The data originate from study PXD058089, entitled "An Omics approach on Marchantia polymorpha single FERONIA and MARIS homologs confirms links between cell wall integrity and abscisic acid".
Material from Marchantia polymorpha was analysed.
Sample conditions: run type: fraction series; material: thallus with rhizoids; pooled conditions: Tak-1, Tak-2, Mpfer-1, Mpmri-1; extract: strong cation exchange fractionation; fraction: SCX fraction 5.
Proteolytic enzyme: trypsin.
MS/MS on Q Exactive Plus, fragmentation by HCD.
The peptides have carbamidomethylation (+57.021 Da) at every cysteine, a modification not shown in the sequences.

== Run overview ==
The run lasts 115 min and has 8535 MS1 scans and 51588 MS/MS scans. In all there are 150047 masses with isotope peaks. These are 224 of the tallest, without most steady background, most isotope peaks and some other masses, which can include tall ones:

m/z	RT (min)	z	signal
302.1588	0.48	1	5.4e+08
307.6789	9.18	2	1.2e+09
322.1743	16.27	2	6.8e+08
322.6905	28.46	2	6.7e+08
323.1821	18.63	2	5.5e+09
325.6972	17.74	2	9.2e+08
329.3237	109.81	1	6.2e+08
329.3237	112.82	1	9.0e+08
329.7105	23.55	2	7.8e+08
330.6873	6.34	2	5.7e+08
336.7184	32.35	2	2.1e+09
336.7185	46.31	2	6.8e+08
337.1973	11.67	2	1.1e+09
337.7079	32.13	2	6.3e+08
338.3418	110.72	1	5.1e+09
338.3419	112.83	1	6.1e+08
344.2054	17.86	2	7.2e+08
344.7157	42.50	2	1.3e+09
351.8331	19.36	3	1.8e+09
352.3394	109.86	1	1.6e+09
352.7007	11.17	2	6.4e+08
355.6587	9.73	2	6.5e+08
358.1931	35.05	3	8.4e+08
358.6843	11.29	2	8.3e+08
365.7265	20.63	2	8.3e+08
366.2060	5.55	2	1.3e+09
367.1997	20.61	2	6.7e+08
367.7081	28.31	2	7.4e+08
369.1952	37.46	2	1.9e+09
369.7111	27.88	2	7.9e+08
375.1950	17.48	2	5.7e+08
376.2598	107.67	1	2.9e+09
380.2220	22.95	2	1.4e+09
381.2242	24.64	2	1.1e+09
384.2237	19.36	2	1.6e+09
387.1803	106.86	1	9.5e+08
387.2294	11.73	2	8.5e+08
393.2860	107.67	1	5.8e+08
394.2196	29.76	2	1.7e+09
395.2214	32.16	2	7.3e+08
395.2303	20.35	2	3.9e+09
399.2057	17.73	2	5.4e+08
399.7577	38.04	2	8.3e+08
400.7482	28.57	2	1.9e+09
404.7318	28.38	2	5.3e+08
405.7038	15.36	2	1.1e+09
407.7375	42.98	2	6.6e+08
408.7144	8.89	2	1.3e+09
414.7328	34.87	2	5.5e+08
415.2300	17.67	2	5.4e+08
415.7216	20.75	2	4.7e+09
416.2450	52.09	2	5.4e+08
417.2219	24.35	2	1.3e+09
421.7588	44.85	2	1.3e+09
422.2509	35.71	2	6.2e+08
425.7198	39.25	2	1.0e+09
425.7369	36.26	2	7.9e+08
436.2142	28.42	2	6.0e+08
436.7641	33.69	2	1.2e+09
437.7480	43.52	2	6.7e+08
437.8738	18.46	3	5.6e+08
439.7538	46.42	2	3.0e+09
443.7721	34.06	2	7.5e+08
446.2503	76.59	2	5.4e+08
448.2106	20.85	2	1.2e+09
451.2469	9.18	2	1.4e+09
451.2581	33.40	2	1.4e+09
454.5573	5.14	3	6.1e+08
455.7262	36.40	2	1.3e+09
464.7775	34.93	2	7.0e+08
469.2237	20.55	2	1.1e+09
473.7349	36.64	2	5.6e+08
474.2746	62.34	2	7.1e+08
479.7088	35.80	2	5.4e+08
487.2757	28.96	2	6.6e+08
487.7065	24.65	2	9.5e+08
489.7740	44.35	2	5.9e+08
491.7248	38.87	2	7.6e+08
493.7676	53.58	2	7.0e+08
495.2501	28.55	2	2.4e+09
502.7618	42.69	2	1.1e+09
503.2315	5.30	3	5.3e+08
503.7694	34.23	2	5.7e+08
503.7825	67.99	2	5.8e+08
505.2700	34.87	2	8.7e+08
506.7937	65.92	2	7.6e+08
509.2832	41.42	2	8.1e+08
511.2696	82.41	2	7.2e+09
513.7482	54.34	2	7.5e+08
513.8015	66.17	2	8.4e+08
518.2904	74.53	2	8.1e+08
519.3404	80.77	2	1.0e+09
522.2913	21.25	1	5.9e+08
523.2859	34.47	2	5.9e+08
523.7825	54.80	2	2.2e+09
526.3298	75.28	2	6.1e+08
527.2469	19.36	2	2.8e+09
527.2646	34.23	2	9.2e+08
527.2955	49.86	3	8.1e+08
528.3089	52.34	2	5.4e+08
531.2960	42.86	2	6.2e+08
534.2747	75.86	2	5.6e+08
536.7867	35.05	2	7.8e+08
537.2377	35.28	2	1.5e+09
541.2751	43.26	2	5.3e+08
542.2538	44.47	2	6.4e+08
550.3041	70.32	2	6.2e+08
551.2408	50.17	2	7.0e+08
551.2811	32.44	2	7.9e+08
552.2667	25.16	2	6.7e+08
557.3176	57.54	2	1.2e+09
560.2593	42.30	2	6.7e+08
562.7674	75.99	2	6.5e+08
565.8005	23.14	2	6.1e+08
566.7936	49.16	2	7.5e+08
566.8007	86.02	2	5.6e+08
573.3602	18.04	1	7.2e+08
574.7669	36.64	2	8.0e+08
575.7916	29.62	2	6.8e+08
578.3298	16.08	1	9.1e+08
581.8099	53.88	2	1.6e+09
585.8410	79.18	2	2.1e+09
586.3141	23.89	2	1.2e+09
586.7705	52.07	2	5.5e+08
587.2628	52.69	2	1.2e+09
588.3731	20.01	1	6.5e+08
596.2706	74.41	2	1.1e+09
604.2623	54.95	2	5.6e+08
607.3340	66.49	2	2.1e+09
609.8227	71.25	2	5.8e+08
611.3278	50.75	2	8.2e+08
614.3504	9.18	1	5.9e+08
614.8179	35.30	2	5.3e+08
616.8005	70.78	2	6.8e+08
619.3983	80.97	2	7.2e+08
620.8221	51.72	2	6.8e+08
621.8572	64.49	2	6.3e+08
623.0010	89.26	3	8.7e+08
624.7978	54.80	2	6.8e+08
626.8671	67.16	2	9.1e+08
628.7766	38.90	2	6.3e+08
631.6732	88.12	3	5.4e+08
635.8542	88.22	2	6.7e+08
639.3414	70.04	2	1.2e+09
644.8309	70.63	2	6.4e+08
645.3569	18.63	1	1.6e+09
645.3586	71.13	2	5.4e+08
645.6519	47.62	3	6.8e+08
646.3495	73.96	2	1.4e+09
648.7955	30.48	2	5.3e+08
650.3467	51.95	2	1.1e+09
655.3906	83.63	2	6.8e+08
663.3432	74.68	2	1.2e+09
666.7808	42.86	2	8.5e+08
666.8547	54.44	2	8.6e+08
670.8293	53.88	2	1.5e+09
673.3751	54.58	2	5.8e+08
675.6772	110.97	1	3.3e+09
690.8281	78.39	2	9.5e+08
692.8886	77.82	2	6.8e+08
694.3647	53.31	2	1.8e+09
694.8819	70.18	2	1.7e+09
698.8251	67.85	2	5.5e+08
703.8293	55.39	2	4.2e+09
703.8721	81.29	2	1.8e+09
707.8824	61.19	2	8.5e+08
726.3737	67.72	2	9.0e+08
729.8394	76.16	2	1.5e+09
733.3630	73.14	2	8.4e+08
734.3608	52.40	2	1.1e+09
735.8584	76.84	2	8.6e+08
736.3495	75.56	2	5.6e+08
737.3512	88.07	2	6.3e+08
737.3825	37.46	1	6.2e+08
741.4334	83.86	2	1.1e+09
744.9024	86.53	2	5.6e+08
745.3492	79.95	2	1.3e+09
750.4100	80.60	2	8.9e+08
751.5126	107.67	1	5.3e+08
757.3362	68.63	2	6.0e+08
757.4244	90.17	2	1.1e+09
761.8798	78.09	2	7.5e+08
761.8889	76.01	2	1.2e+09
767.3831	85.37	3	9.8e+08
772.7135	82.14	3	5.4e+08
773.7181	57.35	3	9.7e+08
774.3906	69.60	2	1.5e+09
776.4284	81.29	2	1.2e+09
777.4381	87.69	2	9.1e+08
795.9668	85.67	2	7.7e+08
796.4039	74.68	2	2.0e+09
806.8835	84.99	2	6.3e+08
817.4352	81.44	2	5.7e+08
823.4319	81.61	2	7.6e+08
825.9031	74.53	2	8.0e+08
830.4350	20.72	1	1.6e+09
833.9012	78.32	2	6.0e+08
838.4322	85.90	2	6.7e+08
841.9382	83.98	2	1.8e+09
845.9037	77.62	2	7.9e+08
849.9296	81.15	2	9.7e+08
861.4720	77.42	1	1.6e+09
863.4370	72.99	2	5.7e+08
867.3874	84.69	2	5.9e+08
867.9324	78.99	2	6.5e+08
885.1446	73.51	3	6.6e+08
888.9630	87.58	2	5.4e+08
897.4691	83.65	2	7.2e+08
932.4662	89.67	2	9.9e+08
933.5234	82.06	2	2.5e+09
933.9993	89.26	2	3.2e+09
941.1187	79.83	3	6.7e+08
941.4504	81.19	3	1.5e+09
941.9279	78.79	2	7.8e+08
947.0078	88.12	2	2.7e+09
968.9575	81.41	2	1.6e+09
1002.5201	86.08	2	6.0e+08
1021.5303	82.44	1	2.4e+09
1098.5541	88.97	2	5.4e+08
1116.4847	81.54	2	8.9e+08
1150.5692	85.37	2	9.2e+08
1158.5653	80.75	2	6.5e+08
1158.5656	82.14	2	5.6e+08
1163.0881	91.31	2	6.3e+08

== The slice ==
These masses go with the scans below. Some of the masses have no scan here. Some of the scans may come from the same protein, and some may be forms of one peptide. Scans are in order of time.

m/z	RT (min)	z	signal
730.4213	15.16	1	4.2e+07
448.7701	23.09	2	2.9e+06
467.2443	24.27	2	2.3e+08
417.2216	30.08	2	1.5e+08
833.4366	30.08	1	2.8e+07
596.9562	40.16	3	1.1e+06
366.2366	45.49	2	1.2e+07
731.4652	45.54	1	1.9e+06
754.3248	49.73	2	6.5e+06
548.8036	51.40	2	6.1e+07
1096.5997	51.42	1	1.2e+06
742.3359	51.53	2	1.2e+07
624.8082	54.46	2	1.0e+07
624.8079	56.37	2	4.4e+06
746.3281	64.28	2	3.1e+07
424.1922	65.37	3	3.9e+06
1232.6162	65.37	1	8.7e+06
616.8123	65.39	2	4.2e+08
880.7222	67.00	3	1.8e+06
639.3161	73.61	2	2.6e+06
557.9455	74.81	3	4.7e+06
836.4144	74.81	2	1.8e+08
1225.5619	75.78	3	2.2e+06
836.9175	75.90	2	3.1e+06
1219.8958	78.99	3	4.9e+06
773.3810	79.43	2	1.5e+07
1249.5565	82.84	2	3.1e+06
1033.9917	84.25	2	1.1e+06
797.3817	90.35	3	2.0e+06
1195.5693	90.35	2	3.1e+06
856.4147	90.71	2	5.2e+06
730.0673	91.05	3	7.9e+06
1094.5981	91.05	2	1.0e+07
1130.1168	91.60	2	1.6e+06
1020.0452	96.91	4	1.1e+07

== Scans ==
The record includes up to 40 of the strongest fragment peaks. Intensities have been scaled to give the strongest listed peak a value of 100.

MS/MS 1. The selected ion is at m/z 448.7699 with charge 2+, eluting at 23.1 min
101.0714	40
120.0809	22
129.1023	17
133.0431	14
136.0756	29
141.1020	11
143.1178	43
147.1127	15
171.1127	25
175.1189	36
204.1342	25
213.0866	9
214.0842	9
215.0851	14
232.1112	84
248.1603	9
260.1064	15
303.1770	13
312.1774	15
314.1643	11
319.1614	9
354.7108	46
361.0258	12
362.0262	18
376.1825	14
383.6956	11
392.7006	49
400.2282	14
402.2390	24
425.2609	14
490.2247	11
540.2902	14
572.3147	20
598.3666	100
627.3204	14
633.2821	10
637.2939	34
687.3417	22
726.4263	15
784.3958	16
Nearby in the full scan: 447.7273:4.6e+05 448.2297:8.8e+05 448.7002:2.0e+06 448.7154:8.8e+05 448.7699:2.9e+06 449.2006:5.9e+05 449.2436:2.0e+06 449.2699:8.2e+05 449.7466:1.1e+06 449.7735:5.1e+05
Ranked matches: {"AVQPVVQR": "98%"}
From: R3H domain-containing protein (Mp_7g14380, A0AAF6BZI6)
Identified fragments: 101.0714 is imm(Q); 143.1178 is a2; 171.1127 is b2; 175.1189 is y1; 303.1770 is y2; 598.3666 is y5; 726.4263 is y6
Looks chimeric with: IPDTAPQR (2+), giving 400.2282 is y3; 572.3147 is y5; 687.3417 is y6; 784.3958 is y7

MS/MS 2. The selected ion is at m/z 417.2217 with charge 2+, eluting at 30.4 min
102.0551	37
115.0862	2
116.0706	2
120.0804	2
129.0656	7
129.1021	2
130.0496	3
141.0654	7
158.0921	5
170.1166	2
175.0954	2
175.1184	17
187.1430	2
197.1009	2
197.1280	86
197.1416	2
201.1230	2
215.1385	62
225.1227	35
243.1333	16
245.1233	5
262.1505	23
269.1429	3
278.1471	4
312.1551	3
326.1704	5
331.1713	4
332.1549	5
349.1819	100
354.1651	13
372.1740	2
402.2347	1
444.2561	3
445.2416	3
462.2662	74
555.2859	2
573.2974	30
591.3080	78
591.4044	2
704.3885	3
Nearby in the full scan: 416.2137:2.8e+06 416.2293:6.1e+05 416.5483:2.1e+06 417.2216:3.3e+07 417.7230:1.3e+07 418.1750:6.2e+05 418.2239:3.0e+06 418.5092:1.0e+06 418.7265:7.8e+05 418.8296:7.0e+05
Ranked matches: {"ELELSSR": "99%"}
From: Large ribosomal subunit protein uL4c (AXG93_461s1150, A0A176VDM4)
Identified fragments: 102.0551 is a1; 158.0921 is y1-NH3; 175.1184 is y1; 201.1230 is internal LS; 215.1385 is a2; 225.1227 is b2-H2O; 243.1333 is b2; 245.1233 is y2-NH3; 262.1505 is y2; 331.1713 is y3-H2O; 332.1549 is y3-NH3; 349.1819 is y3; 354.1651 is b3-H2O; 372.1740 is b3; 444.2561 is y4-H2O; 445.2416 is y4-NH3; 462.2662 is y4; 573.2974 is y5-H2O; 591.3080 is y5; 704.3885 is y6

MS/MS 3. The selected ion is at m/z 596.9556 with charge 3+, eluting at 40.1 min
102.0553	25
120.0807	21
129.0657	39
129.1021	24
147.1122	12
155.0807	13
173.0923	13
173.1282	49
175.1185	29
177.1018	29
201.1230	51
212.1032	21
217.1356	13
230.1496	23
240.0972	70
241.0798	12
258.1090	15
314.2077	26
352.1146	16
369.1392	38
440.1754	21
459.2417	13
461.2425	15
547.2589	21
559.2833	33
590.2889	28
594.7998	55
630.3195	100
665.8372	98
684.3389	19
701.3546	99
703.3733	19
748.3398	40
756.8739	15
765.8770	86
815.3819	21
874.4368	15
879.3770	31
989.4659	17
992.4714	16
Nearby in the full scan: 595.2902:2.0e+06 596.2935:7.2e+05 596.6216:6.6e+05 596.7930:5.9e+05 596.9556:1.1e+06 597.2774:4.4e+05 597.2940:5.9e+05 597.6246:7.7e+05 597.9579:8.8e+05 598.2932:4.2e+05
Ranked matches: {"EQEAAAAAESEEQLRR at M+1": "99%"}
From: UBX domain-containing protein (Mp_1g20270, A0AAF6AS76)
Identified fragments: 102.0553 is a1; 175.1185 is y1; 240.0972 is b2-H2O; 241.0798 is b2-NH3; 258.1090 is b2; 369.1392 is b3-H2O; 440.1754 is b4-H2O; 459.2417 is y7++; 559.2833 is y9++; 594.7998 is y10++; 630.3195 is y11++; 665.8372 is y12++; 701.3546 is y13++; 756.8739 is y14-H2O++; 765.8770 is y14++

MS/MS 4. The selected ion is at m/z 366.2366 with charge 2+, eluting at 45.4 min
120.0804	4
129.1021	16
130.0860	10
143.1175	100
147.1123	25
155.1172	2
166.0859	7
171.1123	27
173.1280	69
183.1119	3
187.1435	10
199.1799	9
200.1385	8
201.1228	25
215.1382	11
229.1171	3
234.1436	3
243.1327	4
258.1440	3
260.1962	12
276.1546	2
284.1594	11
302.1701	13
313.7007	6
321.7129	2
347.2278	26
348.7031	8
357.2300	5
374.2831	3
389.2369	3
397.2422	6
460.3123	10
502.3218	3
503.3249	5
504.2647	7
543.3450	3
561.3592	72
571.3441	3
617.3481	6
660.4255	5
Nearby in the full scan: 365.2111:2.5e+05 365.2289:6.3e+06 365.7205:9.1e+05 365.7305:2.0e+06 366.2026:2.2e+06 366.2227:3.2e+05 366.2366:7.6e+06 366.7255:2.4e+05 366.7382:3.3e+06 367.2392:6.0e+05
Ranked matches: {"AVTLSLK": "98%"}
From: UBX domain-containing protein (Mp_1g20270, A0AAF6AS76)
Identified fragments: 129.1021 is y1-H2O; 130.0860 is y1-NH3; 143.1175 is a2; 147.1123 is y1; 171.1123 is b2; 173.1280 is internal VT-CO; 183.1119 is internal VT-H2O; 187.1435 is internal TL-CO; 201.1228 is internal VT; 215.1382 is internal TL; 260.1962 is y2; 284.1594 is internal TLS-H2O; 302.1701 is internal TLS; 321.7129 is y6-H2O++; 347.2278 is y3; 357.2300 is parent-H2O++; 460.3123 is y4; 543.3450 is y5-H2O; 561.3592 is y5; 660.4255 is y6

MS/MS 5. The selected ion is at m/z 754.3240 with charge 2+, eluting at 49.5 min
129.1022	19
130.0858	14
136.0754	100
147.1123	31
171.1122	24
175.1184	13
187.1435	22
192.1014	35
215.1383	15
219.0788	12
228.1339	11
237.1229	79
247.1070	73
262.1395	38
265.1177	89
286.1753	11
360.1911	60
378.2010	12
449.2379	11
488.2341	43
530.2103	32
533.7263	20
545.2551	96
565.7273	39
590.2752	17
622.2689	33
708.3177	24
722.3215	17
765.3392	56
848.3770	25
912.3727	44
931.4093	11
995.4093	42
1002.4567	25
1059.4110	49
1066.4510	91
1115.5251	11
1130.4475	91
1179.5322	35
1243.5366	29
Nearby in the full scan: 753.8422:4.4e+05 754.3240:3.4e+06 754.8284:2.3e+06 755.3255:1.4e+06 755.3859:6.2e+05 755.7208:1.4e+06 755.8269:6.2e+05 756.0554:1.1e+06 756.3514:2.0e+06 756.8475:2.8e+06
Ranked matches: {"YTIAM[Oxidation]M[Oxidation]GYGPEDK": "99%"}
From: Lactoylglutathione lyase (AXG93_939s1370, A0A176VLZ5)
Identified fragments: 129.1022 is y1-H2O; 130.0858 is y1-NH3; 136.0754 is imm(Y); 147.1123 is y1; 187.1435 is internal TI-CO; 215.1383 is internal TI; 219.0788 is internal AM[Oxidation]; 237.1229 is a2; 247.1070 is b2-H2O; 262.1395 is y2; 265.1177 is b2; 286.1753 is internal TIA; 360.1911 is b3-H2O; 378.2010 is b3; 449.2379 is b4; 488.2341 is y4; 530.2103 is y9++; 533.7263 is y10-CH4SO++; 545.2551 is y5; 565.7273 is y10++; 622.2689 is y11++; 708.3177 is y6; 722.3215 is parent-CH4SO++; 765.3392 is y7; 848.3770 is y8-CH4SO; 912.3727 is y8; 995.4093 is y9-CH4SO; 1059.4110 is y9; 1066.4510 is y10-CH4SO; 1130.4475 is y10; 1179.5322 is y11-CH4SO; 1243.5366 is y11

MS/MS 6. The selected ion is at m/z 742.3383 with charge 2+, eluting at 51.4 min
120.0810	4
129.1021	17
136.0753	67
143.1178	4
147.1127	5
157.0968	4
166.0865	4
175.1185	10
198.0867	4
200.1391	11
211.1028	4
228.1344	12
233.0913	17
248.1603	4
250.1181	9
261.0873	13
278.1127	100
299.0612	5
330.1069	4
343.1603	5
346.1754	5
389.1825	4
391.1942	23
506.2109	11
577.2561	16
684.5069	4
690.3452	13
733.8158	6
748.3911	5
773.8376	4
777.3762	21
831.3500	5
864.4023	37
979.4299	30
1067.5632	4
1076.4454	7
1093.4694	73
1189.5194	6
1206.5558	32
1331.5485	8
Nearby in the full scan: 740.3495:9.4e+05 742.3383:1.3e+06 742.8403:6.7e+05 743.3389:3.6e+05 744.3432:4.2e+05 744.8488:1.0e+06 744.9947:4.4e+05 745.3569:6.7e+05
Ranked matches: {"YNINDSSLADSER": "99%"}
From: AtTam37 zinc finger domain-containing protein (Mp_3g10630, A0AAF6AZF2)
Identified fragments: 136.0753 is imm(Y); 175.1185 is y1; 200.1391 is internal NI-CO; 228.1344 is internal NI; 250.1181 is a2; 261.0873 is b2-NH3; 278.1127 is b2; 343.1603 is internal IND; 391.1942 is b3; 577.2561 is y5; 690.3452 is y6; 733.8158 is parent-NH3++; 777.3762 is y7; 864.4023 is y8; 979.4299 is y9; 1076.4454 is b10-NH3; 1093.4694 is b10; 1189.5194 is y11-NH3; 1206.5558 is y11

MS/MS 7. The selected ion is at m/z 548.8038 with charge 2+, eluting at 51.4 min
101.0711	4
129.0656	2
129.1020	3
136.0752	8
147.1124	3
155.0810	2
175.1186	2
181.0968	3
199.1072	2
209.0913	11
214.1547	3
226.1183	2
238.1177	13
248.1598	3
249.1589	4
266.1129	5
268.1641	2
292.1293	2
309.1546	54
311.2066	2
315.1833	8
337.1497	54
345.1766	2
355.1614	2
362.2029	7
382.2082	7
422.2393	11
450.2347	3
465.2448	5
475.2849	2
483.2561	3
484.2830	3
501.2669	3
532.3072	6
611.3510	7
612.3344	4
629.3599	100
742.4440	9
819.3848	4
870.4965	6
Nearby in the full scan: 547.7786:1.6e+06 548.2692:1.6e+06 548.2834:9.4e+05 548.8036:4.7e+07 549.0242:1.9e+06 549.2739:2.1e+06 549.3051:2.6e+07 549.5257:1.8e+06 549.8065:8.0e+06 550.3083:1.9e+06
Ranked matches: {"EPGAIPGINTK": "99%"}
From: Lactoylglutathione lyase (AXG93_939s1370, A0A176VLZ5)
Identified fragments: 101.0711 is internal GA-CO; 129.0656 is internal GA; 129.1020 is y1-H2O; 147.1124 is y1; 155.0810 is internal PG; 199.1072 is a2; 209.0913 is b2-H2O; 226.1183 is internal PGA; 248.1598 is y2; 266.1129 is b3-H2O; 268.1641 is internal IPG; 315.1833 is y6++; 337.1497 is b4-H2O; 345.1766 is y3-NH3; 355.1614 is b4; 362.2029 is y3; 382.2082 is internal PGIN; 450.2347 is b5-H2O; 475.2849 is y4; 483.2561 is internal PGINT; 484.2830 is y10++; 532.3072 is y5; 611.3510 is y6-H2O; 612.3344 is y6-NH3; 629.3599 is y6; 742.4440 is y7; 870.4965 is y9

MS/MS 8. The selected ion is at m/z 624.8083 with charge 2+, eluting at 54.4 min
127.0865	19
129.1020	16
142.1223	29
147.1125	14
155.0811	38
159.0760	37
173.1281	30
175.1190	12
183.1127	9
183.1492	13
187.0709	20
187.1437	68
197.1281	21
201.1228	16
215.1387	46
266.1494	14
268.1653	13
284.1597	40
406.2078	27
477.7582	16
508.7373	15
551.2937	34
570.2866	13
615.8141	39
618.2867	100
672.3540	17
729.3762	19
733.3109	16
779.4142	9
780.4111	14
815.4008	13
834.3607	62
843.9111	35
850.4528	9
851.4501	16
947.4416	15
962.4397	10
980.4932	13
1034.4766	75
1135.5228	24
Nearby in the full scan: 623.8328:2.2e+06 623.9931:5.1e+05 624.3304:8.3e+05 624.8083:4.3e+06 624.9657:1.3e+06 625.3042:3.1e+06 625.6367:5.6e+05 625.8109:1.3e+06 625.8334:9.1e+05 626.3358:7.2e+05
Ranked matches: {"ITSITDPDGW[Oxidation]K": "75%"}
From: Lactoylglutathione lyase (AXG93_939s1370, A0A176VLZ5), if the peptide is right
Identified fragments: 129.1020 is y1-H2O; 147.1125 is y1; 173.1281 is internal SI-CO; 183.1127 is internal SI-H2O; 187.1437 is a2; 197.1281 is b2-H2O; 201.1228 is internal SI; 215.1387 is b2; 284.1597 is b3-H2O; 406.2078 is y3; 508.7373 is y9-H2O++; 618.2867 is y5; 733.3109 is y6; 834.3607 is y7; 947.4416 is y8; 1034.4766 is y9; 1135.5228 is y10

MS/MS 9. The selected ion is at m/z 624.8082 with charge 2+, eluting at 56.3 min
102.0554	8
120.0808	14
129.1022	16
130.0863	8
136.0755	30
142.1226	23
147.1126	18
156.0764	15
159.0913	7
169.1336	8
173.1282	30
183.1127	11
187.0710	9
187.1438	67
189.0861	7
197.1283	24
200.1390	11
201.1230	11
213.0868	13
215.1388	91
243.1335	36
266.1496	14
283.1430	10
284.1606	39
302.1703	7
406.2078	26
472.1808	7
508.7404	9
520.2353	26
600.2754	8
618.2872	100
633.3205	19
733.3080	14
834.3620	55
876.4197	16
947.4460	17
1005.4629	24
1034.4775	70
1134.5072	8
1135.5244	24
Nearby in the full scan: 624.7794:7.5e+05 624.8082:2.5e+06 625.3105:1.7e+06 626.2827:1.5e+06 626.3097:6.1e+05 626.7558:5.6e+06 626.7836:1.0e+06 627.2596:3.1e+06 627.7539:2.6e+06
Ranked matches: {"ITSITDPDGW[Oxidation]K": "75%"}
From: Lactoylglutathione lyase (AXG93_939s1370, A0A176VLZ5), if the peptide is right
Identified fragments: 129.1022 is y1-H2O; 130.0863 is y1-NH3; 147.1126 is y1; 159.0913 is imm(W); 173.1282 is internal SI-CO; 183.1127 is internal SI-H2O; 187.1438 is a2; 189.0861 is internal TS; 197.1283 is b2-H2O; 201.1230 is internal SI; 213.0868 is internal DP; 215.1388 is b2; 284.1606 is b3-H2O; 302.1703 is b3; 406.2078 is y3; 472.1808 is internal PDGW[Oxidation]; 508.7404 is y9-H2O++; 600.2754 is y5-H2O; 618.2872 is y5; 733.3080 is y6; 834.3620 is y7; 947.4460 is y8; 1034.4775 is y9; 1135.5244 is y10

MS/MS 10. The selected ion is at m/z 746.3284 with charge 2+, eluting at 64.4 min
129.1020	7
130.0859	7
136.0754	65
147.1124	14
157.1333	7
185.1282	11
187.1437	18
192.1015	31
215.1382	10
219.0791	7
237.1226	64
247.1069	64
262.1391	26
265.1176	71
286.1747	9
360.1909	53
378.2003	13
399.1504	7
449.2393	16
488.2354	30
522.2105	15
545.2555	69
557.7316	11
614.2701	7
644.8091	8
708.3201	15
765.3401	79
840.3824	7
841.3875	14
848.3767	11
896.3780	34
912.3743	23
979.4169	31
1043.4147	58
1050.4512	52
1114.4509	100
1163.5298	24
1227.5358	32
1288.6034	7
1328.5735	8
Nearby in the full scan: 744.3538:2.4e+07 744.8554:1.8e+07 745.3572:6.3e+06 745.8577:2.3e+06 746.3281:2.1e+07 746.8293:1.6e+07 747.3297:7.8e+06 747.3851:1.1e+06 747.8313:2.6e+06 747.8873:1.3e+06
Against scan 5, this peptide measures about 15.99 Da lighter. Recurring here: that scan's b4, y1, y2, y4, y5, y6, y7 and y8. Shifted by that mass, divided by the ion's charge: that scan's y9 to 1043.4147, y9++ to 522.2105, y10 to 1114.4509, y10++ to 557.7316, y11 to 1227.5358.
Ranked matches: {"YTIAMM[Oxidation]GYGPEDK": "65%", "YTIAM[Oxidation]MGYGPEDK": "30%"}
The doubt is over which residue is modified.
From: Lactoylglutathione lyase (AXG93_939s1370, A0A176VLZ5)
Identified fragments (top candidate): 129.1020 is y1-H2O; 130.0859 is y1-NH3; 136.0754 is imm(Y); 147.1124 is y1; 157.1333 is internal IA-CO; 185.1282 is internal IA; 187.1437 is internal TI-CO; 215.1382 is internal TI; 237.1226 is a2; 247.1069 is b2-H2O; 262.1391 is y2; 265.1176 is b2; 286.1747 is internal TIA; 360.1909 is b3-H2O; 378.2003 is b3; 399.1504 is internal GPED; 449.2393 is b4; 488.2354 is y4; 522.2105 is y9++; 545.2555 is y5; 557.7316 is y10++; 614.2701 is y11++; 708.3201 is y6; 765.3401 is y7; 848.3767 is y8-CH4SO; 912.3743 is y8; 979.4169 is y9-CH4SO; 1043.4147 is y9; 1050.4512 is y10-CH4SO; 1114.4509 is y10; 1163.5298 is y11-CH4SO; 1227.5358 is y11; 1328.5735 is y12

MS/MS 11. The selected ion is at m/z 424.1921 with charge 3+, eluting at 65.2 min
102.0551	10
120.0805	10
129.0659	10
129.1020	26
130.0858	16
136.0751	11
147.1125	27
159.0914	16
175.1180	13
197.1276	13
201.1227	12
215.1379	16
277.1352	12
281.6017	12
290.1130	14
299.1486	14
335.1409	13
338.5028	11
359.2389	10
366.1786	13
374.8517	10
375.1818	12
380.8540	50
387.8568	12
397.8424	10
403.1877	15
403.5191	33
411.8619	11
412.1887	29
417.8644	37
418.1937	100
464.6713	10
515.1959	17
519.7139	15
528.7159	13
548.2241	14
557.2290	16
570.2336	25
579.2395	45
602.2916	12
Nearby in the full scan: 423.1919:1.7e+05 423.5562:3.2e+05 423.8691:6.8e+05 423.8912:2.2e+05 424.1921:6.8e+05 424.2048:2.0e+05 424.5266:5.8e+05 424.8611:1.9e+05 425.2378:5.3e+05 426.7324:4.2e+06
Ranked matches: {"ITSITDPDGWK and a calcium ion in place of two protons (+37.947 Da), position not fixed by the fragments": "25%"}
From: Lactoylglutathione lyase (AXG93_939s1370, A0A176VLZ5), if the peptide is right
Identified fragments: 129.1020 is y1-H2O; 130.0858 is y1-NH3; 147.1125 is y1; 159.0914 is imm(W); 197.1276 is b2-H2O; 215.1379 is b2; 418.1937 is parent-H2O+++; 519.7139 is y9-H2O++; 528.7159 is y9++; 570.2336 is y10-H2O++; 579.2395 is y10++

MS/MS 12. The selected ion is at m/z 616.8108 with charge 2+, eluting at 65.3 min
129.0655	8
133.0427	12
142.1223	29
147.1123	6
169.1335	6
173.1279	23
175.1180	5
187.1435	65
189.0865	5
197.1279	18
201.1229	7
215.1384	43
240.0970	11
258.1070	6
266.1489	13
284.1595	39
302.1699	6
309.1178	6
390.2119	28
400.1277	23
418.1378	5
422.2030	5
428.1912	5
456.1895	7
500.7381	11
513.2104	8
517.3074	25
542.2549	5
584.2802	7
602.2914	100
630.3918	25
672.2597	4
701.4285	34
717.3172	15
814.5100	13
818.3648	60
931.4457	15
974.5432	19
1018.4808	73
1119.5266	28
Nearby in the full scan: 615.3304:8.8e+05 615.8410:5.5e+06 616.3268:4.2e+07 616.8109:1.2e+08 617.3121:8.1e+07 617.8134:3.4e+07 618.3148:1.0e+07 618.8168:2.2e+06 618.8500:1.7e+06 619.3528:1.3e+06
Ranked matches: {"ITSITDPDGWK": "99%"}
From: Lactoylglutathione lyase (AXG93_939s1370, A0A176VLZ5)
Identified fragments: 147.1123 is y1; 173.1279 is internal SI-CO; 187.1435 is a2; 189.0865 is internal TS; 197.1279 is b2-H2O; 201.1229 is internal SI; 215.1384 is b2; 284.1595 is b3-H2O; 302.1699 is b3; 390.2119 is y3; 456.1895 is internal PDGW; 500.7381 is y9-H2O++; 584.2802 is y5-H2O; 602.2914 is y5; 717.3172 is y6; 818.3648 is y7; 931.4457 is y8; 1018.4808 is y9; 1119.5266 is y10
Looks chimeric with: EQCLALGTALR (2+), giving 175.1180 is y1; 258.1070 is b2; 418.1378 is b3; 517.3074 is y5; 630.3918 is y6; 701.4285 is y7; 814.5100 is y8; 974.5432 is y9

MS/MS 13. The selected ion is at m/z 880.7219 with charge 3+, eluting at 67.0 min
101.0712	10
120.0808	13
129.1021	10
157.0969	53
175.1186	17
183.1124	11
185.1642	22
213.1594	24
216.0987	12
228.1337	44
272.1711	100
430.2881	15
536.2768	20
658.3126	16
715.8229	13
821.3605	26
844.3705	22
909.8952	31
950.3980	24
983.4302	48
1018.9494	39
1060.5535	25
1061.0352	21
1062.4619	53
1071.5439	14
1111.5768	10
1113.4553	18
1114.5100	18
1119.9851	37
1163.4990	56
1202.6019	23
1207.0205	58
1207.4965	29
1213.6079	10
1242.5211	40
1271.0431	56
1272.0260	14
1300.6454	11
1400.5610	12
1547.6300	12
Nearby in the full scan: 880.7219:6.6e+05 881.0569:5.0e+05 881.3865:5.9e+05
Ranked matches: {"VGASSDSAFMQEDEDNPSIDDVRR": "99%"}
From: UBX domain-containing protein (Mp_1g20270, A0AAF6AS76)
Identified fragments: 101.0712 is imm(Q); 120.0808 is imm(F); 129.1021 is a2; 157.0969 is b2; 175.1186 is y1; 216.0987 is internal GAS; 228.1337 is b3; 430.2881 is y3; 536.2768 is y9++; 658.3126 is y11++; 715.8229 is y12++; 844.3705 is y14++; 909.8952 is y15++; 983.4302 is y16++; 1018.9494 is y17++; 1062.4619 is y18++; 1071.5439 is y9; 1119.9851 is y19++; 1163.4990 is y20++; 1207.0205 is y21++; 1242.5211 is y22++; 1271.0431 is y23++

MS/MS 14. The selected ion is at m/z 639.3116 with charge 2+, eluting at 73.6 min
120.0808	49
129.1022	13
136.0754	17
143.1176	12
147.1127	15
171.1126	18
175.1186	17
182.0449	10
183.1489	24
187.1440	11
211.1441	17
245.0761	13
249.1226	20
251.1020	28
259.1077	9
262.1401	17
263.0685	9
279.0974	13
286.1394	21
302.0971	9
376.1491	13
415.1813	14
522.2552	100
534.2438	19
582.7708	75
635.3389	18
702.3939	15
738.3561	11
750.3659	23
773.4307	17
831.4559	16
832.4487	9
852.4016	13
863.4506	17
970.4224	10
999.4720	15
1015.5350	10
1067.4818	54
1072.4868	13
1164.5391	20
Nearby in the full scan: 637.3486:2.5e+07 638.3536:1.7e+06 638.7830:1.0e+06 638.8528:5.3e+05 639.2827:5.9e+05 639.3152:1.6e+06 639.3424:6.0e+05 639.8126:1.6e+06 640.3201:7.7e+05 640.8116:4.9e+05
Ranked matches: {"LGDELDIPYDK": "90%"}
From: ABC transporter domain-containing protein (AXG93_2121s1060, A0A176WCN8)
Identified fragments: 129.1022 is y1-H2O; 136.0754 is imm(Y); 143.1176 is a2; 147.1127 is y1; 171.1126 is b2; 183.1489 is internal IP-CO; 211.1441 is internal IP; 245.0761 is internal DE; 251.1020 is internal YD-CO; 262.1401 is y2; 279.0974 is internal YD; 286.1394 is b3; 302.0971 is internal GDE; 376.1491 is internal PYD; 415.1813 is b4; 522.2552 is y4; 582.7708 is y10++; 635.3389 is y5; 750.3659 is y6; 863.4506 is y7; 1164.5391 is y10

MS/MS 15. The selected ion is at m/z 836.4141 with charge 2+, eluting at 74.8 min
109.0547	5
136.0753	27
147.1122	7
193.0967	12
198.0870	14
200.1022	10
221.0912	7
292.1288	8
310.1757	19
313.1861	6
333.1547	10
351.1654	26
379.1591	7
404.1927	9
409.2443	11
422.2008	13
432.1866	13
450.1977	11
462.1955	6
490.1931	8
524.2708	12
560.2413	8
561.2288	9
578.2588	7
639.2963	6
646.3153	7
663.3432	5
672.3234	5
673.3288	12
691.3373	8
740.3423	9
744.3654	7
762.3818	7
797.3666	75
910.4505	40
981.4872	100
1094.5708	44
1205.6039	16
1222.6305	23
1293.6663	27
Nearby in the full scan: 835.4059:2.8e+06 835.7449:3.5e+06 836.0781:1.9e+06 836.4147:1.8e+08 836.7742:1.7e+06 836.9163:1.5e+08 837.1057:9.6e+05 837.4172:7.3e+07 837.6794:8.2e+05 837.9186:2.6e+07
Ranked matches: {"GTGYAQIAIGTDDVYK": "99%"}
From: Lactoylglutathione lyase (AXG93_939s1370, A0A176VLZ5)
Identified fragments: 136.0753 is imm(Y); 147.1122 is y1; 193.0967 is internal GY-CO; 198.0870 is b3-H2O; 200.1022 is internal AQ; 221.0912 is internal GY; 292.1288 is internal GYA; 310.1757 is y2; 313.1861 is internal AQI; 351.1654 is a4; 379.1591 is b4; 409.2443 is y3; 422.2008 is a5; 432.1866 is b5-H2O; 450.1977 is b5; 524.2708 is y4; 560.2413 is b6-H2O; 561.2288 is b6-NH3; 578.2588 is b6; 639.2963 is y5; 663.3432 is a7; 673.3288 is b7-H2O; 691.3373 is b7; 740.3423 is y6; 744.3654 is b8-H2O; 762.3818 is b8; 797.3666 is y7; 910.4505 is y8; 981.4872 is y9; 1094.5708 is y10; 1205.6039 is y11-NH3; 1222.6305 is y11; 1293.6663 is y12

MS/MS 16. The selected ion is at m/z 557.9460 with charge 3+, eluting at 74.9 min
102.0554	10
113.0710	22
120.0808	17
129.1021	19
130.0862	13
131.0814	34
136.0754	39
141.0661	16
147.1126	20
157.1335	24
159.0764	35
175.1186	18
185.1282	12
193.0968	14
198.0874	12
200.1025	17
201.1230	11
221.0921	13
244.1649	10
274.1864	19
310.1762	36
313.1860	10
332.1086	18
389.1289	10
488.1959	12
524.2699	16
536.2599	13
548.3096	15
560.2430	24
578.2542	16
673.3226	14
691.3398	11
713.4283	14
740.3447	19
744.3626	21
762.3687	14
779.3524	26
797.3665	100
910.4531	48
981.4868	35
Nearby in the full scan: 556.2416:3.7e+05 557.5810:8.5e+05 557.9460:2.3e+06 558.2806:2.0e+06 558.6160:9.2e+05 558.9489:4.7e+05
Same neutral mass as scan 15, in a different charge state and at about the same time. Shared peaks include scan 15's b7, y1, y2, y4, y6, y7, y8 and y9.
Ranked matches: {"GTGYAQIAIGTDDVYK": "99%"}
From: Lactoylglutathione lyase (AXG93_939s1370, A0A176VLZ5)
Identified fragments: 129.1021 is y1-H2O; 130.0862 is y1-NH3; 131.0814 is a2; 136.0754 is imm(Y); 141.0661 is b2-H2O; 147.1126 is y1; 157.1335 is internal IA-CO; 159.0764 is b2; 185.1282 is internal IA; 193.0968 is internal GY-CO; 198.0874 is b3-H2O; 200.1025 is internal AQ; 221.0921 is internal GY; 310.1762 is y2; 313.1860 is internal AQI; 332.1086 is internal TDD; 389.1289 is internal GTDD; 524.2699 is y4; 560.2430 is b6-H2O; 578.2542 is b6; 673.3226 is b7-H2O; 691.3398 is b7; 740.3447 is y6; 744.3626 is b8-H2O; 779.3524 is y7-H2O; 797.3665 is y7; 910.4531 is y8; 981.4868 is y9

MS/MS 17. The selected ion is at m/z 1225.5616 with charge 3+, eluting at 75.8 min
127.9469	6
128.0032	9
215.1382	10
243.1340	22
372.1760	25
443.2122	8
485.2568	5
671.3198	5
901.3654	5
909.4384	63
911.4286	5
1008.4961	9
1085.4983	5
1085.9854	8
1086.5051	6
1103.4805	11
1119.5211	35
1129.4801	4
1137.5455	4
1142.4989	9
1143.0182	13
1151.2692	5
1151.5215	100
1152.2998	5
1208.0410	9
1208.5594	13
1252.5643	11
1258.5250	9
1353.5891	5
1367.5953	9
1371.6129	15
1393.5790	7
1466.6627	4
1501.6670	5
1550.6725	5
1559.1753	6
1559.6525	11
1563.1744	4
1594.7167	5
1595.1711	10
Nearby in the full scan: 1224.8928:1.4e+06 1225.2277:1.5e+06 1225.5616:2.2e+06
Ranked matches: {"IEELADDDTQQLPPSHAQAM[Oxidation]VDDEVPSTASSGFR at M+2": "85%"}
From: UBX domain-containing protein (Mp_1g20270, A0AAF6AS76)
Identified fragments: 215.1382 is a2; 243.1340 is b2; 372.1760 is b3; 443.2122 is internal EELA; 485.2568 is b4; 671.3198 is b6; 901.3654 is b8; 909.4384 is y9; 1008.4961 is y10; 1119.5211 is y11-H2O; 1137.5455 is y11; 1142.4989 is y22-H2O++; 1143.0182 is y22-NH3++; 1151.5215 is y22++; 1208.0410 is y23++; 1252.5643 is y12; 1258.5250 is b11; 1353.5891 is b12-H2O; 1367.5953 is y13; 1371.6129 is b12; 1466.6627 is y14; 1501.6670 is y28++; 1550.6725 is y29-NH3++; 1559.1753 is y29++; 1594.7167 is y30++; 1595.1711 is b30-H2O++

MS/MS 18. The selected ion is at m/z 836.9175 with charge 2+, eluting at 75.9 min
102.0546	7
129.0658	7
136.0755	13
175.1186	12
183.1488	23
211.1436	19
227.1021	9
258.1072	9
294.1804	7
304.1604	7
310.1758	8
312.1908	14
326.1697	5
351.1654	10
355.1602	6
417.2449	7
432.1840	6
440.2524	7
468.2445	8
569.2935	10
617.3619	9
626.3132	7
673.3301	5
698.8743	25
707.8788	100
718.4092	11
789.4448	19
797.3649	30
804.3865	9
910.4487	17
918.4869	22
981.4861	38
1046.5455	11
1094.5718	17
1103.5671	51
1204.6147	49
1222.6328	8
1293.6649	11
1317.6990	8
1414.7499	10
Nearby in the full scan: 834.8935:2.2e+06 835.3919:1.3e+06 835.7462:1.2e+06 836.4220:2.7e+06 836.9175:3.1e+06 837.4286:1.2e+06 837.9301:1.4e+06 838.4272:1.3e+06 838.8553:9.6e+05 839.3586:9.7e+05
Ranked matches: {"GTGYAQIAIGTDDVYK at M+1": "90%"}
From: Lactoylglutathione lyase (AXG93_939s1370, A0A176VLZ5)
Identified fragments: 136.0755 is imm(Y); 310.1758 is y2; 432.1840 is b5-H2O; 673.3301 is b7-H2O; 797.3649 is y7; 910.4487 is y8; 981.4861 is y9; 1094.5718 is y10; 1204.6147 is y11-H2O; 1222.6328 is y11; 1293.6649 is y12

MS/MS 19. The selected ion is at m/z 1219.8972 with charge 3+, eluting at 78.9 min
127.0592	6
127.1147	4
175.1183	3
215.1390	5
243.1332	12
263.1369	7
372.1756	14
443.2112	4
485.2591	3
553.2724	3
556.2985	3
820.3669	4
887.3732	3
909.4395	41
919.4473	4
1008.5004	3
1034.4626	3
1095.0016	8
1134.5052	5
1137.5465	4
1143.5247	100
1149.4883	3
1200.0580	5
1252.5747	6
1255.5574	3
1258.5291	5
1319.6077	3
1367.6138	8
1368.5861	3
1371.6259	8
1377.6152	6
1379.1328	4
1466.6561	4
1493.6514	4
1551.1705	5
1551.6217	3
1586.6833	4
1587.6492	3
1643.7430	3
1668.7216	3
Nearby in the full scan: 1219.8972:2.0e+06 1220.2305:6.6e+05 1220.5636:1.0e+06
Ranked matches: {"IEELADDDTQQLPPSHAQAMVDDEVPSTASSGFR at M+1": "99%"}
From: UBX domain-containing protein (Mp_1g20270, A0AAF6AS76)
Identified fragments: 175.1183 is y1; 215.1390 is a2; 243.1332 is b2; 372.1756 is b3; 443.2112 is internal EELA; 485.2591 is b4; 553.2724 is y5; 556.2985 is b5; 909.4395 is y9; 1008.5004 is y10; 1095.0016 is y21++; 1134.5052 is y22-H2O++; 1137.5465 is y11; 1143.5247 is y22++; 1200.0580 is y23++; 1252.5747 is y12; 1258.5291 is b11; 1319.6077 is y25-NH3++; 1367.6138 is y13; 1371.6259 is b12; 1466.6561 is y14; 1493.6514 is y28++; 1551.1705 is y29++; 1586.6833 is y30++; 1668.7216 is y16

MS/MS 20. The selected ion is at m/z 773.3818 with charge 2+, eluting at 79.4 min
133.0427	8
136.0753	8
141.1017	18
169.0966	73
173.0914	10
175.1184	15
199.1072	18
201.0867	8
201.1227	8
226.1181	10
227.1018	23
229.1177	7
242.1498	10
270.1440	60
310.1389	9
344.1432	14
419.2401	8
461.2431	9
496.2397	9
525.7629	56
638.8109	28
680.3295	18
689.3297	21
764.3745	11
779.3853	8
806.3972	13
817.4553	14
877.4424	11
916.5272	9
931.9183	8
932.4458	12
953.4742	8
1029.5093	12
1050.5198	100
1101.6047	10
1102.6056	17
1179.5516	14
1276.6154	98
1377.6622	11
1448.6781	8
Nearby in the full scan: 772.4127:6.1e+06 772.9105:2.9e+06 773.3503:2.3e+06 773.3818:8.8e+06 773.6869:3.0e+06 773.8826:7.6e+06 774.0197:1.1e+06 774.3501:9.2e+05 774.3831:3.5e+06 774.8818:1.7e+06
Ranked matches: {"PATPEPFCQVMLR": "99%"}
From: Lactoylglutathione lyase (AXG93_939s1370, A0A176VLZ5)
Identified fragments: 133.0427 is imm(C(cam)); 141.1017 is a2; 169.0966 is b2; 173.0914 is internal AT; 175.1184 is y1; 199.1072 is internal TP; 227.1018 is internal PE; 242.1498 is a3; 270.1440 is b3; 419.2401 is y3; 496.2397 is b5; 525.7629 is y8++; 638.8109 is y10++; 680.3295 is y11-H2O++; 689.3297 is y11++; 764.3745 is parent-H2O++; 806.3972 is y6; 953.4742 is y7; 1050.5198 is y8; 1179.5516 is y9; 1276.6154 is y10; 1377.6622 is y11

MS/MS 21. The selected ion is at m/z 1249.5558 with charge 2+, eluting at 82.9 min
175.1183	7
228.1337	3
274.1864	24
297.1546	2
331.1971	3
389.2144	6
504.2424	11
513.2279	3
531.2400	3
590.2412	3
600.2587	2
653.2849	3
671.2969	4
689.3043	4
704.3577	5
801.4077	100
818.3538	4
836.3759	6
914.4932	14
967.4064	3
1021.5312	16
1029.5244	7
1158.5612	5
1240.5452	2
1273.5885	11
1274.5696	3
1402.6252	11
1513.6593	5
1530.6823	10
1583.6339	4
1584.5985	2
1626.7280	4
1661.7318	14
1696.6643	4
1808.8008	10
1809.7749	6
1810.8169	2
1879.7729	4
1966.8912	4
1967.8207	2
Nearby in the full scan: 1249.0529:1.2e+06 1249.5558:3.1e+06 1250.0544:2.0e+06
Ranked matches: {"VGASSESAFMQEDEDIPSIDDVR at M+1": "99%"}
From: UBX domain-containing protein (Mp_1g20270, A0AAF6AS76)
Identified fragments: 175.1183 is y1; 228.1337 is b3; 274.1864 is y2; 297.1546 is b4-H2O; 389.2144 is y3; 504.2424 is y4; 513.2279 is b6-H2O; 531.2400 is b6; 600.2587 is b7-H2O; 671.2969 is b8-H2O; 689.3043 is b8; 704.3577 is y6; 801.4077 is y7; 836.3759 is b9; 914.4932 is y8; 967.4064 is b10; 1029.5244 is y9; 1158.5612 is y10; 1240.5452 is parent-NH3++; 1273.5885 is y11; 1402.6252 is y12; 1513.6593 is y13-NH3; 1530.6823 is y13; 1583.6339 is b15; 1661.7318 is y14; 1808.8008 is y15

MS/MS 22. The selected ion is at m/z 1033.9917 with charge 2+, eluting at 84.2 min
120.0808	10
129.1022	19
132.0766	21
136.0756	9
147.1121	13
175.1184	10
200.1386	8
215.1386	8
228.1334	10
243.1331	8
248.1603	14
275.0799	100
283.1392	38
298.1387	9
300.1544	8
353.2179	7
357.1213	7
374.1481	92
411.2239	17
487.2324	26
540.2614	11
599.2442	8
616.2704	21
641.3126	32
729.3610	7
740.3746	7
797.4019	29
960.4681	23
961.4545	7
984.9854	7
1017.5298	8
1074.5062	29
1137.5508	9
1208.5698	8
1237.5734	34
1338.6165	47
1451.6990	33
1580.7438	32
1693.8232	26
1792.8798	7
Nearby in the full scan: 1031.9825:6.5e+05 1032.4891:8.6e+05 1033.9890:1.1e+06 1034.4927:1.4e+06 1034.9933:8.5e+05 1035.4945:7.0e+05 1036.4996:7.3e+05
Ranked matches: {"NCVLELTYNYGVTEYTK": "99%"}
From: Lactoylglutathione lyase (AXG93_939s1370, A0A176VLZ5)
Identified fragments: 129.1022 is y1-H2O; 136.0756 is imm(Y); 147.1121 is y1; 215.1386 is internal LT; 243.1331 is internal LE; 248.1603 is y2; 275.0799 is b2; 357.1213 is b3-NH3; 374.1481 is b3; 411.2239 is y3; 487.2324 is b4; 540.2614 is y4; 599.2442 is b5-NH3; 616.2704 is b5; 641.3126 is y5; 729.3610 is b6; 740.3746 is y6; 797.4019 is y7; 960.4681 is y8; 1074.5062 is y9; 1237.5734 is y10; 1338.6165 is y11; 1451.6990 is y12; 1580.7438 is y13; 1693.8232 is y14; 1792.8798 is y15

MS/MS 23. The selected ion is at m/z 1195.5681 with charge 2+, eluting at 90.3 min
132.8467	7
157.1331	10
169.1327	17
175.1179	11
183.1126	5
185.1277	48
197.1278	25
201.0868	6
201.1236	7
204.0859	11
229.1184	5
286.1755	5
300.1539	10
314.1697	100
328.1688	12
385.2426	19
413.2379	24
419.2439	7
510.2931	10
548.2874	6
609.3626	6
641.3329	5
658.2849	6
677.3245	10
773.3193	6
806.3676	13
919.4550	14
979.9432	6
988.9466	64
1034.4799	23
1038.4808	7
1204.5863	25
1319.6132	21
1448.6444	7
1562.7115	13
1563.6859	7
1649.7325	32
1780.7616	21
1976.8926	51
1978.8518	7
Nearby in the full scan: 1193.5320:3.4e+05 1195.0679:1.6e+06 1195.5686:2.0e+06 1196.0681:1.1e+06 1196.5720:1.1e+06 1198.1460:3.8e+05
Ranked matches: {"IAEVPVMSNEDGIDIEEEMLR at M+1": "99%"}
From: UBX domain-containing protein (Mp_1g20270, A0AAF6AS76)
Identified fragments: 157.1331 is a2; 169.1327 is internal VP-CO; 175.1179 is y1; 185.1277 is b2; 197.1278 is internal VP; 201.0868 is internal AE; 201.1236 is internal EV-CO; 229.1184 is internal EV; 286.1755 is a3; 300.1539 is internal AEV; 314.1697 is b3; 328.1688 is internal PVM; 385.2426 is a4; 413.2379 is b4; 419.2439 is y3; 510.2931 is b5; 548.2874 is y4; 609.3626 is b6; 658.2849 is internal PVMSNE; 677.3245 is y5; 806.3676 is y6; 919.4550 is y7; 979.9432 is y17-H2O++; 988.9466 is y17++; 1034.4799 is y8; 1038.4808 is y18++; 1204.5863 is y10; 1319.6132 is y11; 1448.6444 is y12; 1562.7115 is y13; 1649.7325 is y14; 1780.7616 is y15; 1976.8926 is y17

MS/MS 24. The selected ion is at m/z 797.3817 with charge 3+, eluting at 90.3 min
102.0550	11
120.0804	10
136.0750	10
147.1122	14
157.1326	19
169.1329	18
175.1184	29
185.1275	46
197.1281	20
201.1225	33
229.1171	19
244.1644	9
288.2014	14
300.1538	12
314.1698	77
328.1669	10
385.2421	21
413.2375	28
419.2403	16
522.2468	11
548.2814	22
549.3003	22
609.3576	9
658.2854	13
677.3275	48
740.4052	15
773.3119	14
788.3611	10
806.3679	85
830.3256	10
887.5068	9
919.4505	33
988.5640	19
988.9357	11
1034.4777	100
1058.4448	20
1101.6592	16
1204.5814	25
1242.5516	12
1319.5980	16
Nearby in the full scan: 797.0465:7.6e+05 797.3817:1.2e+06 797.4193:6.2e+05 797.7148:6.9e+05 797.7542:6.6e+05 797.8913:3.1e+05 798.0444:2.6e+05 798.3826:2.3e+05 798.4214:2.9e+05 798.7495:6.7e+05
Ranked matches: {"IAEVPVMSNEDGIDIEEEMLR at M+1": "99%"}
From: UBX domain-containing protein (Mp_1g20270, A0AAF6AS76)
Identified fragments: 102.0550 is imm(E); 157.1326 is a2; 169.1329 is internal VP-CO; 175.1184 is y1; 185.1275 is b2; 197.1281 is internal VP; 201.1225 is internal EV-CO; 229.1171 is internal EV; 288.2014 is y2; 300.1538 is internal AEV; 314.1698 is b3; 328.1669 is internal PVM; 385.2421 is a4; 413.2375 is b4; 419.2403 is y3; 548.2814 is y4; 609.3576 is b6; 658.2854 is internal PVMSNE; 677.3275 is y5; 788.3611 is y6-H2O; 806.3679 is y6; 919.4505 is y7; 1034.4777 is y8; 1204.5814 is y10; 1242.5516 is b12; 1319.5980 is y11

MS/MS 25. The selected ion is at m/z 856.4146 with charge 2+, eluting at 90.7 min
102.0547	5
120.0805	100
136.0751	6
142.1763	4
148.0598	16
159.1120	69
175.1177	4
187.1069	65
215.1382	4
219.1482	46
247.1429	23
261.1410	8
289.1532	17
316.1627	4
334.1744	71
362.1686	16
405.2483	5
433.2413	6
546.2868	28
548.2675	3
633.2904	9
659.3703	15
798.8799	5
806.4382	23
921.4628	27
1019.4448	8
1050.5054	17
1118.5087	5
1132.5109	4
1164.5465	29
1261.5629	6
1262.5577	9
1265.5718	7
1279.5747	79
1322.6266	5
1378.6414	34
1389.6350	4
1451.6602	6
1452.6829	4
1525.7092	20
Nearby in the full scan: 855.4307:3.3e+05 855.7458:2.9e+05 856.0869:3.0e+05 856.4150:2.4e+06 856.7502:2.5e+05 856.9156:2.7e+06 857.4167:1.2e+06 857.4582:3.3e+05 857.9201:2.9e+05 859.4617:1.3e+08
Ranked matches: {"SVFVDNEDFLRELE": "99%"}
From: Lactoylglutathione lyase (AXG93_939s1370, A0A176VLZ5)
Identified fragments: 102.0547 is imm(E); 120.0805 is imm(F); 148.0598 is y1; 159.1120 is a2; 187.1069 is b2; 219.1482 is internal VF-CO; 247.1429 is internal VF; 261.1410 is y2; 316.1627 is b3-H2O; 334.1744 is b3; 362.1686 is internal FVD; 405.2483 is a4; 433.2413 is b4; 546.2868 is y4; 548.2675 is b5; 659.3703 is y5; 806.4382 is y6; 921.4628 is y7; 1050.5054 is y8; 1164.5465 is y9; 1261.5629 is y10-H2O; 1262.5577 is y10-NH3; 1279.5747 is y10; 1322.6266 is b11; 1378.6414 is y11; 1451.6602 is b12; 1525.7092 is y12

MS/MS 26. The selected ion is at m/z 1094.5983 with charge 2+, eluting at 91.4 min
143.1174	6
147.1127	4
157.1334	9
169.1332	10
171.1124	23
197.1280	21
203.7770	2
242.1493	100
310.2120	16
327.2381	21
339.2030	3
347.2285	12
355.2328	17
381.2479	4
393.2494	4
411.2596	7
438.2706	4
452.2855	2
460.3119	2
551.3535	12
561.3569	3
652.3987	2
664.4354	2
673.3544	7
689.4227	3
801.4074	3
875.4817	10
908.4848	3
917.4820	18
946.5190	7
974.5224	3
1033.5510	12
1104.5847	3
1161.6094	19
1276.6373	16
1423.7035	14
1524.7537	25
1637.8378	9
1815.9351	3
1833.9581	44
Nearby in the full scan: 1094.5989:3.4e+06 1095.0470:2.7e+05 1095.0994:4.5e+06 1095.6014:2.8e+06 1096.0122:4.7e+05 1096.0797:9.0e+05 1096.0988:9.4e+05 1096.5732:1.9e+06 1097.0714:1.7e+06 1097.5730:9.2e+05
Ranked matches: {"AVAIPVITFDGASAGEQTISLK": "99%"}
From: Large ribosomal subunit protein uL4c (AXG93_461s1150, A0A176VDM4)
Identified fragments: 143.1174 is a2; 147.1127 is y1; 169.1332 is internal PV-CO; 171.1124 is b2; 197.1280 is internal PV; 242.1493 is b3; 310.2120 is internal IPV; 327.2381 is a4; 347.2285 is y3; 355.2328 is b4; 381.2479 is internal VAIP; 411.2596 is internal PVIT; 452.2855 is b5; 460.3119 is y4; 551.3535 is b6; 561.3569 is y5; 664.4354 is b7; 673.3544 is internal PVITFD; 689.4227 is y6; 875.4817 is y8; 908.4848 is y18-H2O++; 917.4820 is y18++; 946.5190 is y9; 1033.5510 is y10; 1104.5847 is y11; 1161.6094 is y12; 1276.6373 is y13; 1423.7035 is y14; 1524.7537 is y15; 1637.8378 is y16; 1815.9351 is y18-H2O; 1833.9581 is y18

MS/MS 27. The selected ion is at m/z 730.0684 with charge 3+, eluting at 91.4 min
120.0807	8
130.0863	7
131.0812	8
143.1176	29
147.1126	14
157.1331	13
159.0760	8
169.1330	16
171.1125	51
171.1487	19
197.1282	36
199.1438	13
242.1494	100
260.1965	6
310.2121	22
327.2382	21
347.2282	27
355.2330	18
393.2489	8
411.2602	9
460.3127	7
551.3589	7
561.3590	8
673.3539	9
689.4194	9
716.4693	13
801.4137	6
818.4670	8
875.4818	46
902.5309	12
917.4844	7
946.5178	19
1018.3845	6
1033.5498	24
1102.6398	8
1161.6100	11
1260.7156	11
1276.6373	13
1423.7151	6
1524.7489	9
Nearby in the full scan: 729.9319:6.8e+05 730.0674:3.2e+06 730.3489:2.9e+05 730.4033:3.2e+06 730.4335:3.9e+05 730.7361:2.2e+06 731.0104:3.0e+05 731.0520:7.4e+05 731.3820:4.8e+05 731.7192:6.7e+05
Same neutral mass as scan 26, at another charge and at about the same time. Recurring here: scan 26's y8, y9, y10, y12, y13, y14, y15 and y18++.
Ranked matches: {"AVAIPVITFDGASAGEQTISLK": "99%"}
From: Large ribosomal subunit protein uL4c (AXG93_461s1150, A0A176VDM4)
Identified fragments: 120.0807 is imm(F); 130.0863 is y1-NH3; 131.0812 is internal AS-CO; 143.1176 is a2; 147.1126 is y1; 159.0760 is internal AS; 169.1330 is internal PV-CO; 171.1125 is b2; 197.1282 is internal PV; 242.1494 is b3; 260.1965 is y2; 310.2121 is internal IPV; 327.2382 is a4; 347.2282 is y3; 355.2330 is b4; 411.2602 is internal PVIT; 460.3127 is y4; 551.3589 is b6; 561.3590 is y5; 673.3539 is internal PVITFD; 689.4194 is y6; 818.4670 is y7; 875.4818 is y8; 917.4844 is y18++; 946.5178 is y9; 1033.5498 is y10; 1161.6100 is y12; 1276.6373 is y13; 1423.7151 is y14; 1524.7489 is y15

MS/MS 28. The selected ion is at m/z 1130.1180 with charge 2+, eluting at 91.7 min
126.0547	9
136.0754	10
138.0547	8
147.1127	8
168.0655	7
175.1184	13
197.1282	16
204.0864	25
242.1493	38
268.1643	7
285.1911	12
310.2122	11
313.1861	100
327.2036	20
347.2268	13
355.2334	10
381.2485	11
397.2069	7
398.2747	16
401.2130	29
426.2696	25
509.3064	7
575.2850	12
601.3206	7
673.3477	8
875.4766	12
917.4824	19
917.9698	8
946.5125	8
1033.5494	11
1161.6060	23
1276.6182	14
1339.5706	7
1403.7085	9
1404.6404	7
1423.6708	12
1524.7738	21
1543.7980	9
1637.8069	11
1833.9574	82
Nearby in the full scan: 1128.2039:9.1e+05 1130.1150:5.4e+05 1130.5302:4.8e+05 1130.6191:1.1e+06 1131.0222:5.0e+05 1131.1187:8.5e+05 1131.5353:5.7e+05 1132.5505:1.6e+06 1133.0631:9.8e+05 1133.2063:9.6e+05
Compared with scan 27, this peptide measures about 71.04 Da heavier. The peaks in common include scan 27's y1, y3, y8, y9, y10, y12, y13 and y18++. Shifted by that mass: that scan's b2 to 242.1493 (b3 here), b3 to 313.1861 (b4 here), b4 to 426.2696 (b5 here).
Ranked matches: {"AAVAIPVITFDGASAGEQTISLK": "99%"}
From: Large ribosomal subunit protein uL4c (AXG93_461s1150, A0A176VDM4)
Identified fragments: 147.1127 is y1; 197.1282 is internal PV; 242.1493 is b3; 285.1911 is a4; 310.2122 is internal IPV; 313.1861 is b4; 347.2268 is y3; 355.2334 is internal AVAI; 381.2485 is internal VAIP; 398.2747 is a5; 426.2696 is b5; 875.4766 is y8; 917.4824 is y18++; 946.5125 is y9; 1033.5494 is y10; 1161.6060 is y12; 1276.6182 is y13; 1833.9574 is y18

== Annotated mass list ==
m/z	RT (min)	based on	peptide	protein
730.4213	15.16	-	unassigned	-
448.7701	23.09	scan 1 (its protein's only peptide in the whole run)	AVQPVVQR	R3H domain-containing protein (A0AAF6BZI6) (rests on one peptide)
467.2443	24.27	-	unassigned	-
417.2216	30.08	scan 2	ELELSSR	Large ribosomal subunit protein uL4c (A0A176VDM4)
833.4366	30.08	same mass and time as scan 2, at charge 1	ELELSSR	Large ribosomal subunit protein uL4c (A0A176VDM4)
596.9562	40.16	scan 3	EQEAAAAAESEEQLRR at M+1	UBX domain-containing protein (A0AAF6AS76)
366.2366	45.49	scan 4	AVTLSLK	UBX domain-containing protein (A0AAF6AS76)
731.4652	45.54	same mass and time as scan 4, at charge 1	AVTLSLK	UBX domain-containing protein (A0AAF6AS76)
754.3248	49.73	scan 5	YTIAM[Oxidation]M[Oxidation]GYGPEDK	Lactoylglutathione lyase (A0A176VLZ5)
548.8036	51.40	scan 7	EPGAIPGINTK	Lactoylglutathione lyase (A0A176VLZ5)
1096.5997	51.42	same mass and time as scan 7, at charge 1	EPGAIPGINTK	Lactoylglutathione lyase (A0A176VLZ5)
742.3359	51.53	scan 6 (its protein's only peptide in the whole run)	YNINDSSLADSER	AtTam37 zinc finger domain-containing protein (A0AAF6AZF2) (rests on one peptide)
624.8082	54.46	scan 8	ITSITDPDGW[Oxidation]K (uncertain)	Lactoylglutathione lyase (A0A176VLZ5), if the peptide is right
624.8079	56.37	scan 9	ITSITDPDGW[Oxidation]K (uncertain)	Lactoylglutathione lyase (A0A176VLZ5), if the peptide is right
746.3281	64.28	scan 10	YTIAMM[Oxidation]GYGPEDK (site uncertain)	Lactoylglutathione lyase (A0A176VLZ5)
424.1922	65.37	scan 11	ITSITDPDGWK with a calcium ion in place of two protons (+37.947 Da); the site is not settled (only a guess)	Lactoylglutathione lyase (A0A176VLZ5), if the peptide is right
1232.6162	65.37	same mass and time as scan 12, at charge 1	ITSITDPDGWK	Lactoylglutathione lyase (A0A176VLZ5)
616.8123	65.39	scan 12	ITSITDPDGWK	Lactoylglutathione lyase (A0A176VLZ5)
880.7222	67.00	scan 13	VGASSDSAFMQEDEDNPSIDDVRR	UBX domain-containing protein (A0AAF6AS76)
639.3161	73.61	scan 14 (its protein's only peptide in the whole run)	LGDELDIPYDK	ABC transporter domain-containing protein (A0A176WCN8) (rests on one peptide)
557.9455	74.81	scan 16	GTGYAQIAIGTDDVYK	Lactoylglutathione lyase (A0A176VLZ5)
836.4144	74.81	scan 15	GTGYAQIAIGTDDVYK	Lactoylglutathione lyase (A0A176VLZ5)
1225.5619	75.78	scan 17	IEELADDDTQQLPPSHAQAM[Oxidation]VDDEVPSTASSGFR at M+2	UBX domain-containing protein (A0AAF6AS76)
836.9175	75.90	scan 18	GTGYAQIAIGTDDVYK at M+1	Lactoylglutathione lyase (A0A176VLZ5)
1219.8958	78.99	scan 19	IEELADDDTQQLPPSHAQAMVDDEVPSTASSGFR at M+1	UBX domain-containing protein (A0AAF6AS76)
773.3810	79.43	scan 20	PATPEPFCQVMLR	Lactoylglutathione lyase (A0A176VLZ5)
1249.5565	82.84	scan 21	VGASSESAFMQEDEDIPSIDDVR at M+1	UBX domain-containing protein (A0AAF6AS76)
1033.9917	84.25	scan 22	NCVLELTYNYGVTEYTK	Lactoylglutathione lyase (A0A176VLZ5)
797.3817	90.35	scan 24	IAEVPVMSNEDGIDIEEEMLR at M+1	UBX domain-containing protein (A0AAF6AS76)
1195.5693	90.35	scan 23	IAEVPVMSNEDGIDIEEEMLR at M+1	UBX domain-containing protein (A0AAF6AS76)
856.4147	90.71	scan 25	SVFVDNEDFLRELE	Lactoylglutathione lyase (A0A176VLZ5)
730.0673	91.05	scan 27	AVAIPVITFDGASAGEQTISLK	Large ribosomal subunit protein uL4c (A0A176VDM4)
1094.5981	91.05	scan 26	AVAIPVITFDGASAGEQTISLK	Large ribosomal subunit protein uL4c (A0A176VDM4)
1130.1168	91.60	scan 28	AAVAIPVITFDGASAGEQTISLK	Large ribosomal subunit protein uL4c (A0A176VDM4)
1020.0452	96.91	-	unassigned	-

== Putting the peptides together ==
- Scans 2, 26, 27 and 28: 3 peptides of Large ribosomal subunit protein uL4c (AXG93_461s1150, A0A176VDM4). These scans cover residues 56-78 and 220-226 of its 315 residues.
- Scans 3, 4, 13, 17, 19, 21, 23 and 24: 6 peptides of UBX domain-containing protein (Mp_1g20270, A0AAF6AS76). These scans cover residues 164-170, 182-204, 313-346, 378-398, 463-486 and 731-746 of its 859 residues.
- Scans 5, 7, 10, 12, 15, 16, 18, 20, 22 and 25: 7 peptides of Lactoylglutathione lyase (AXG93_939s1370, A0A176VLZ5). These scans cover residues 227-239, 269-314 and 329-364 of its 364 residues. Scans 8, 9 and 11 may belong here too.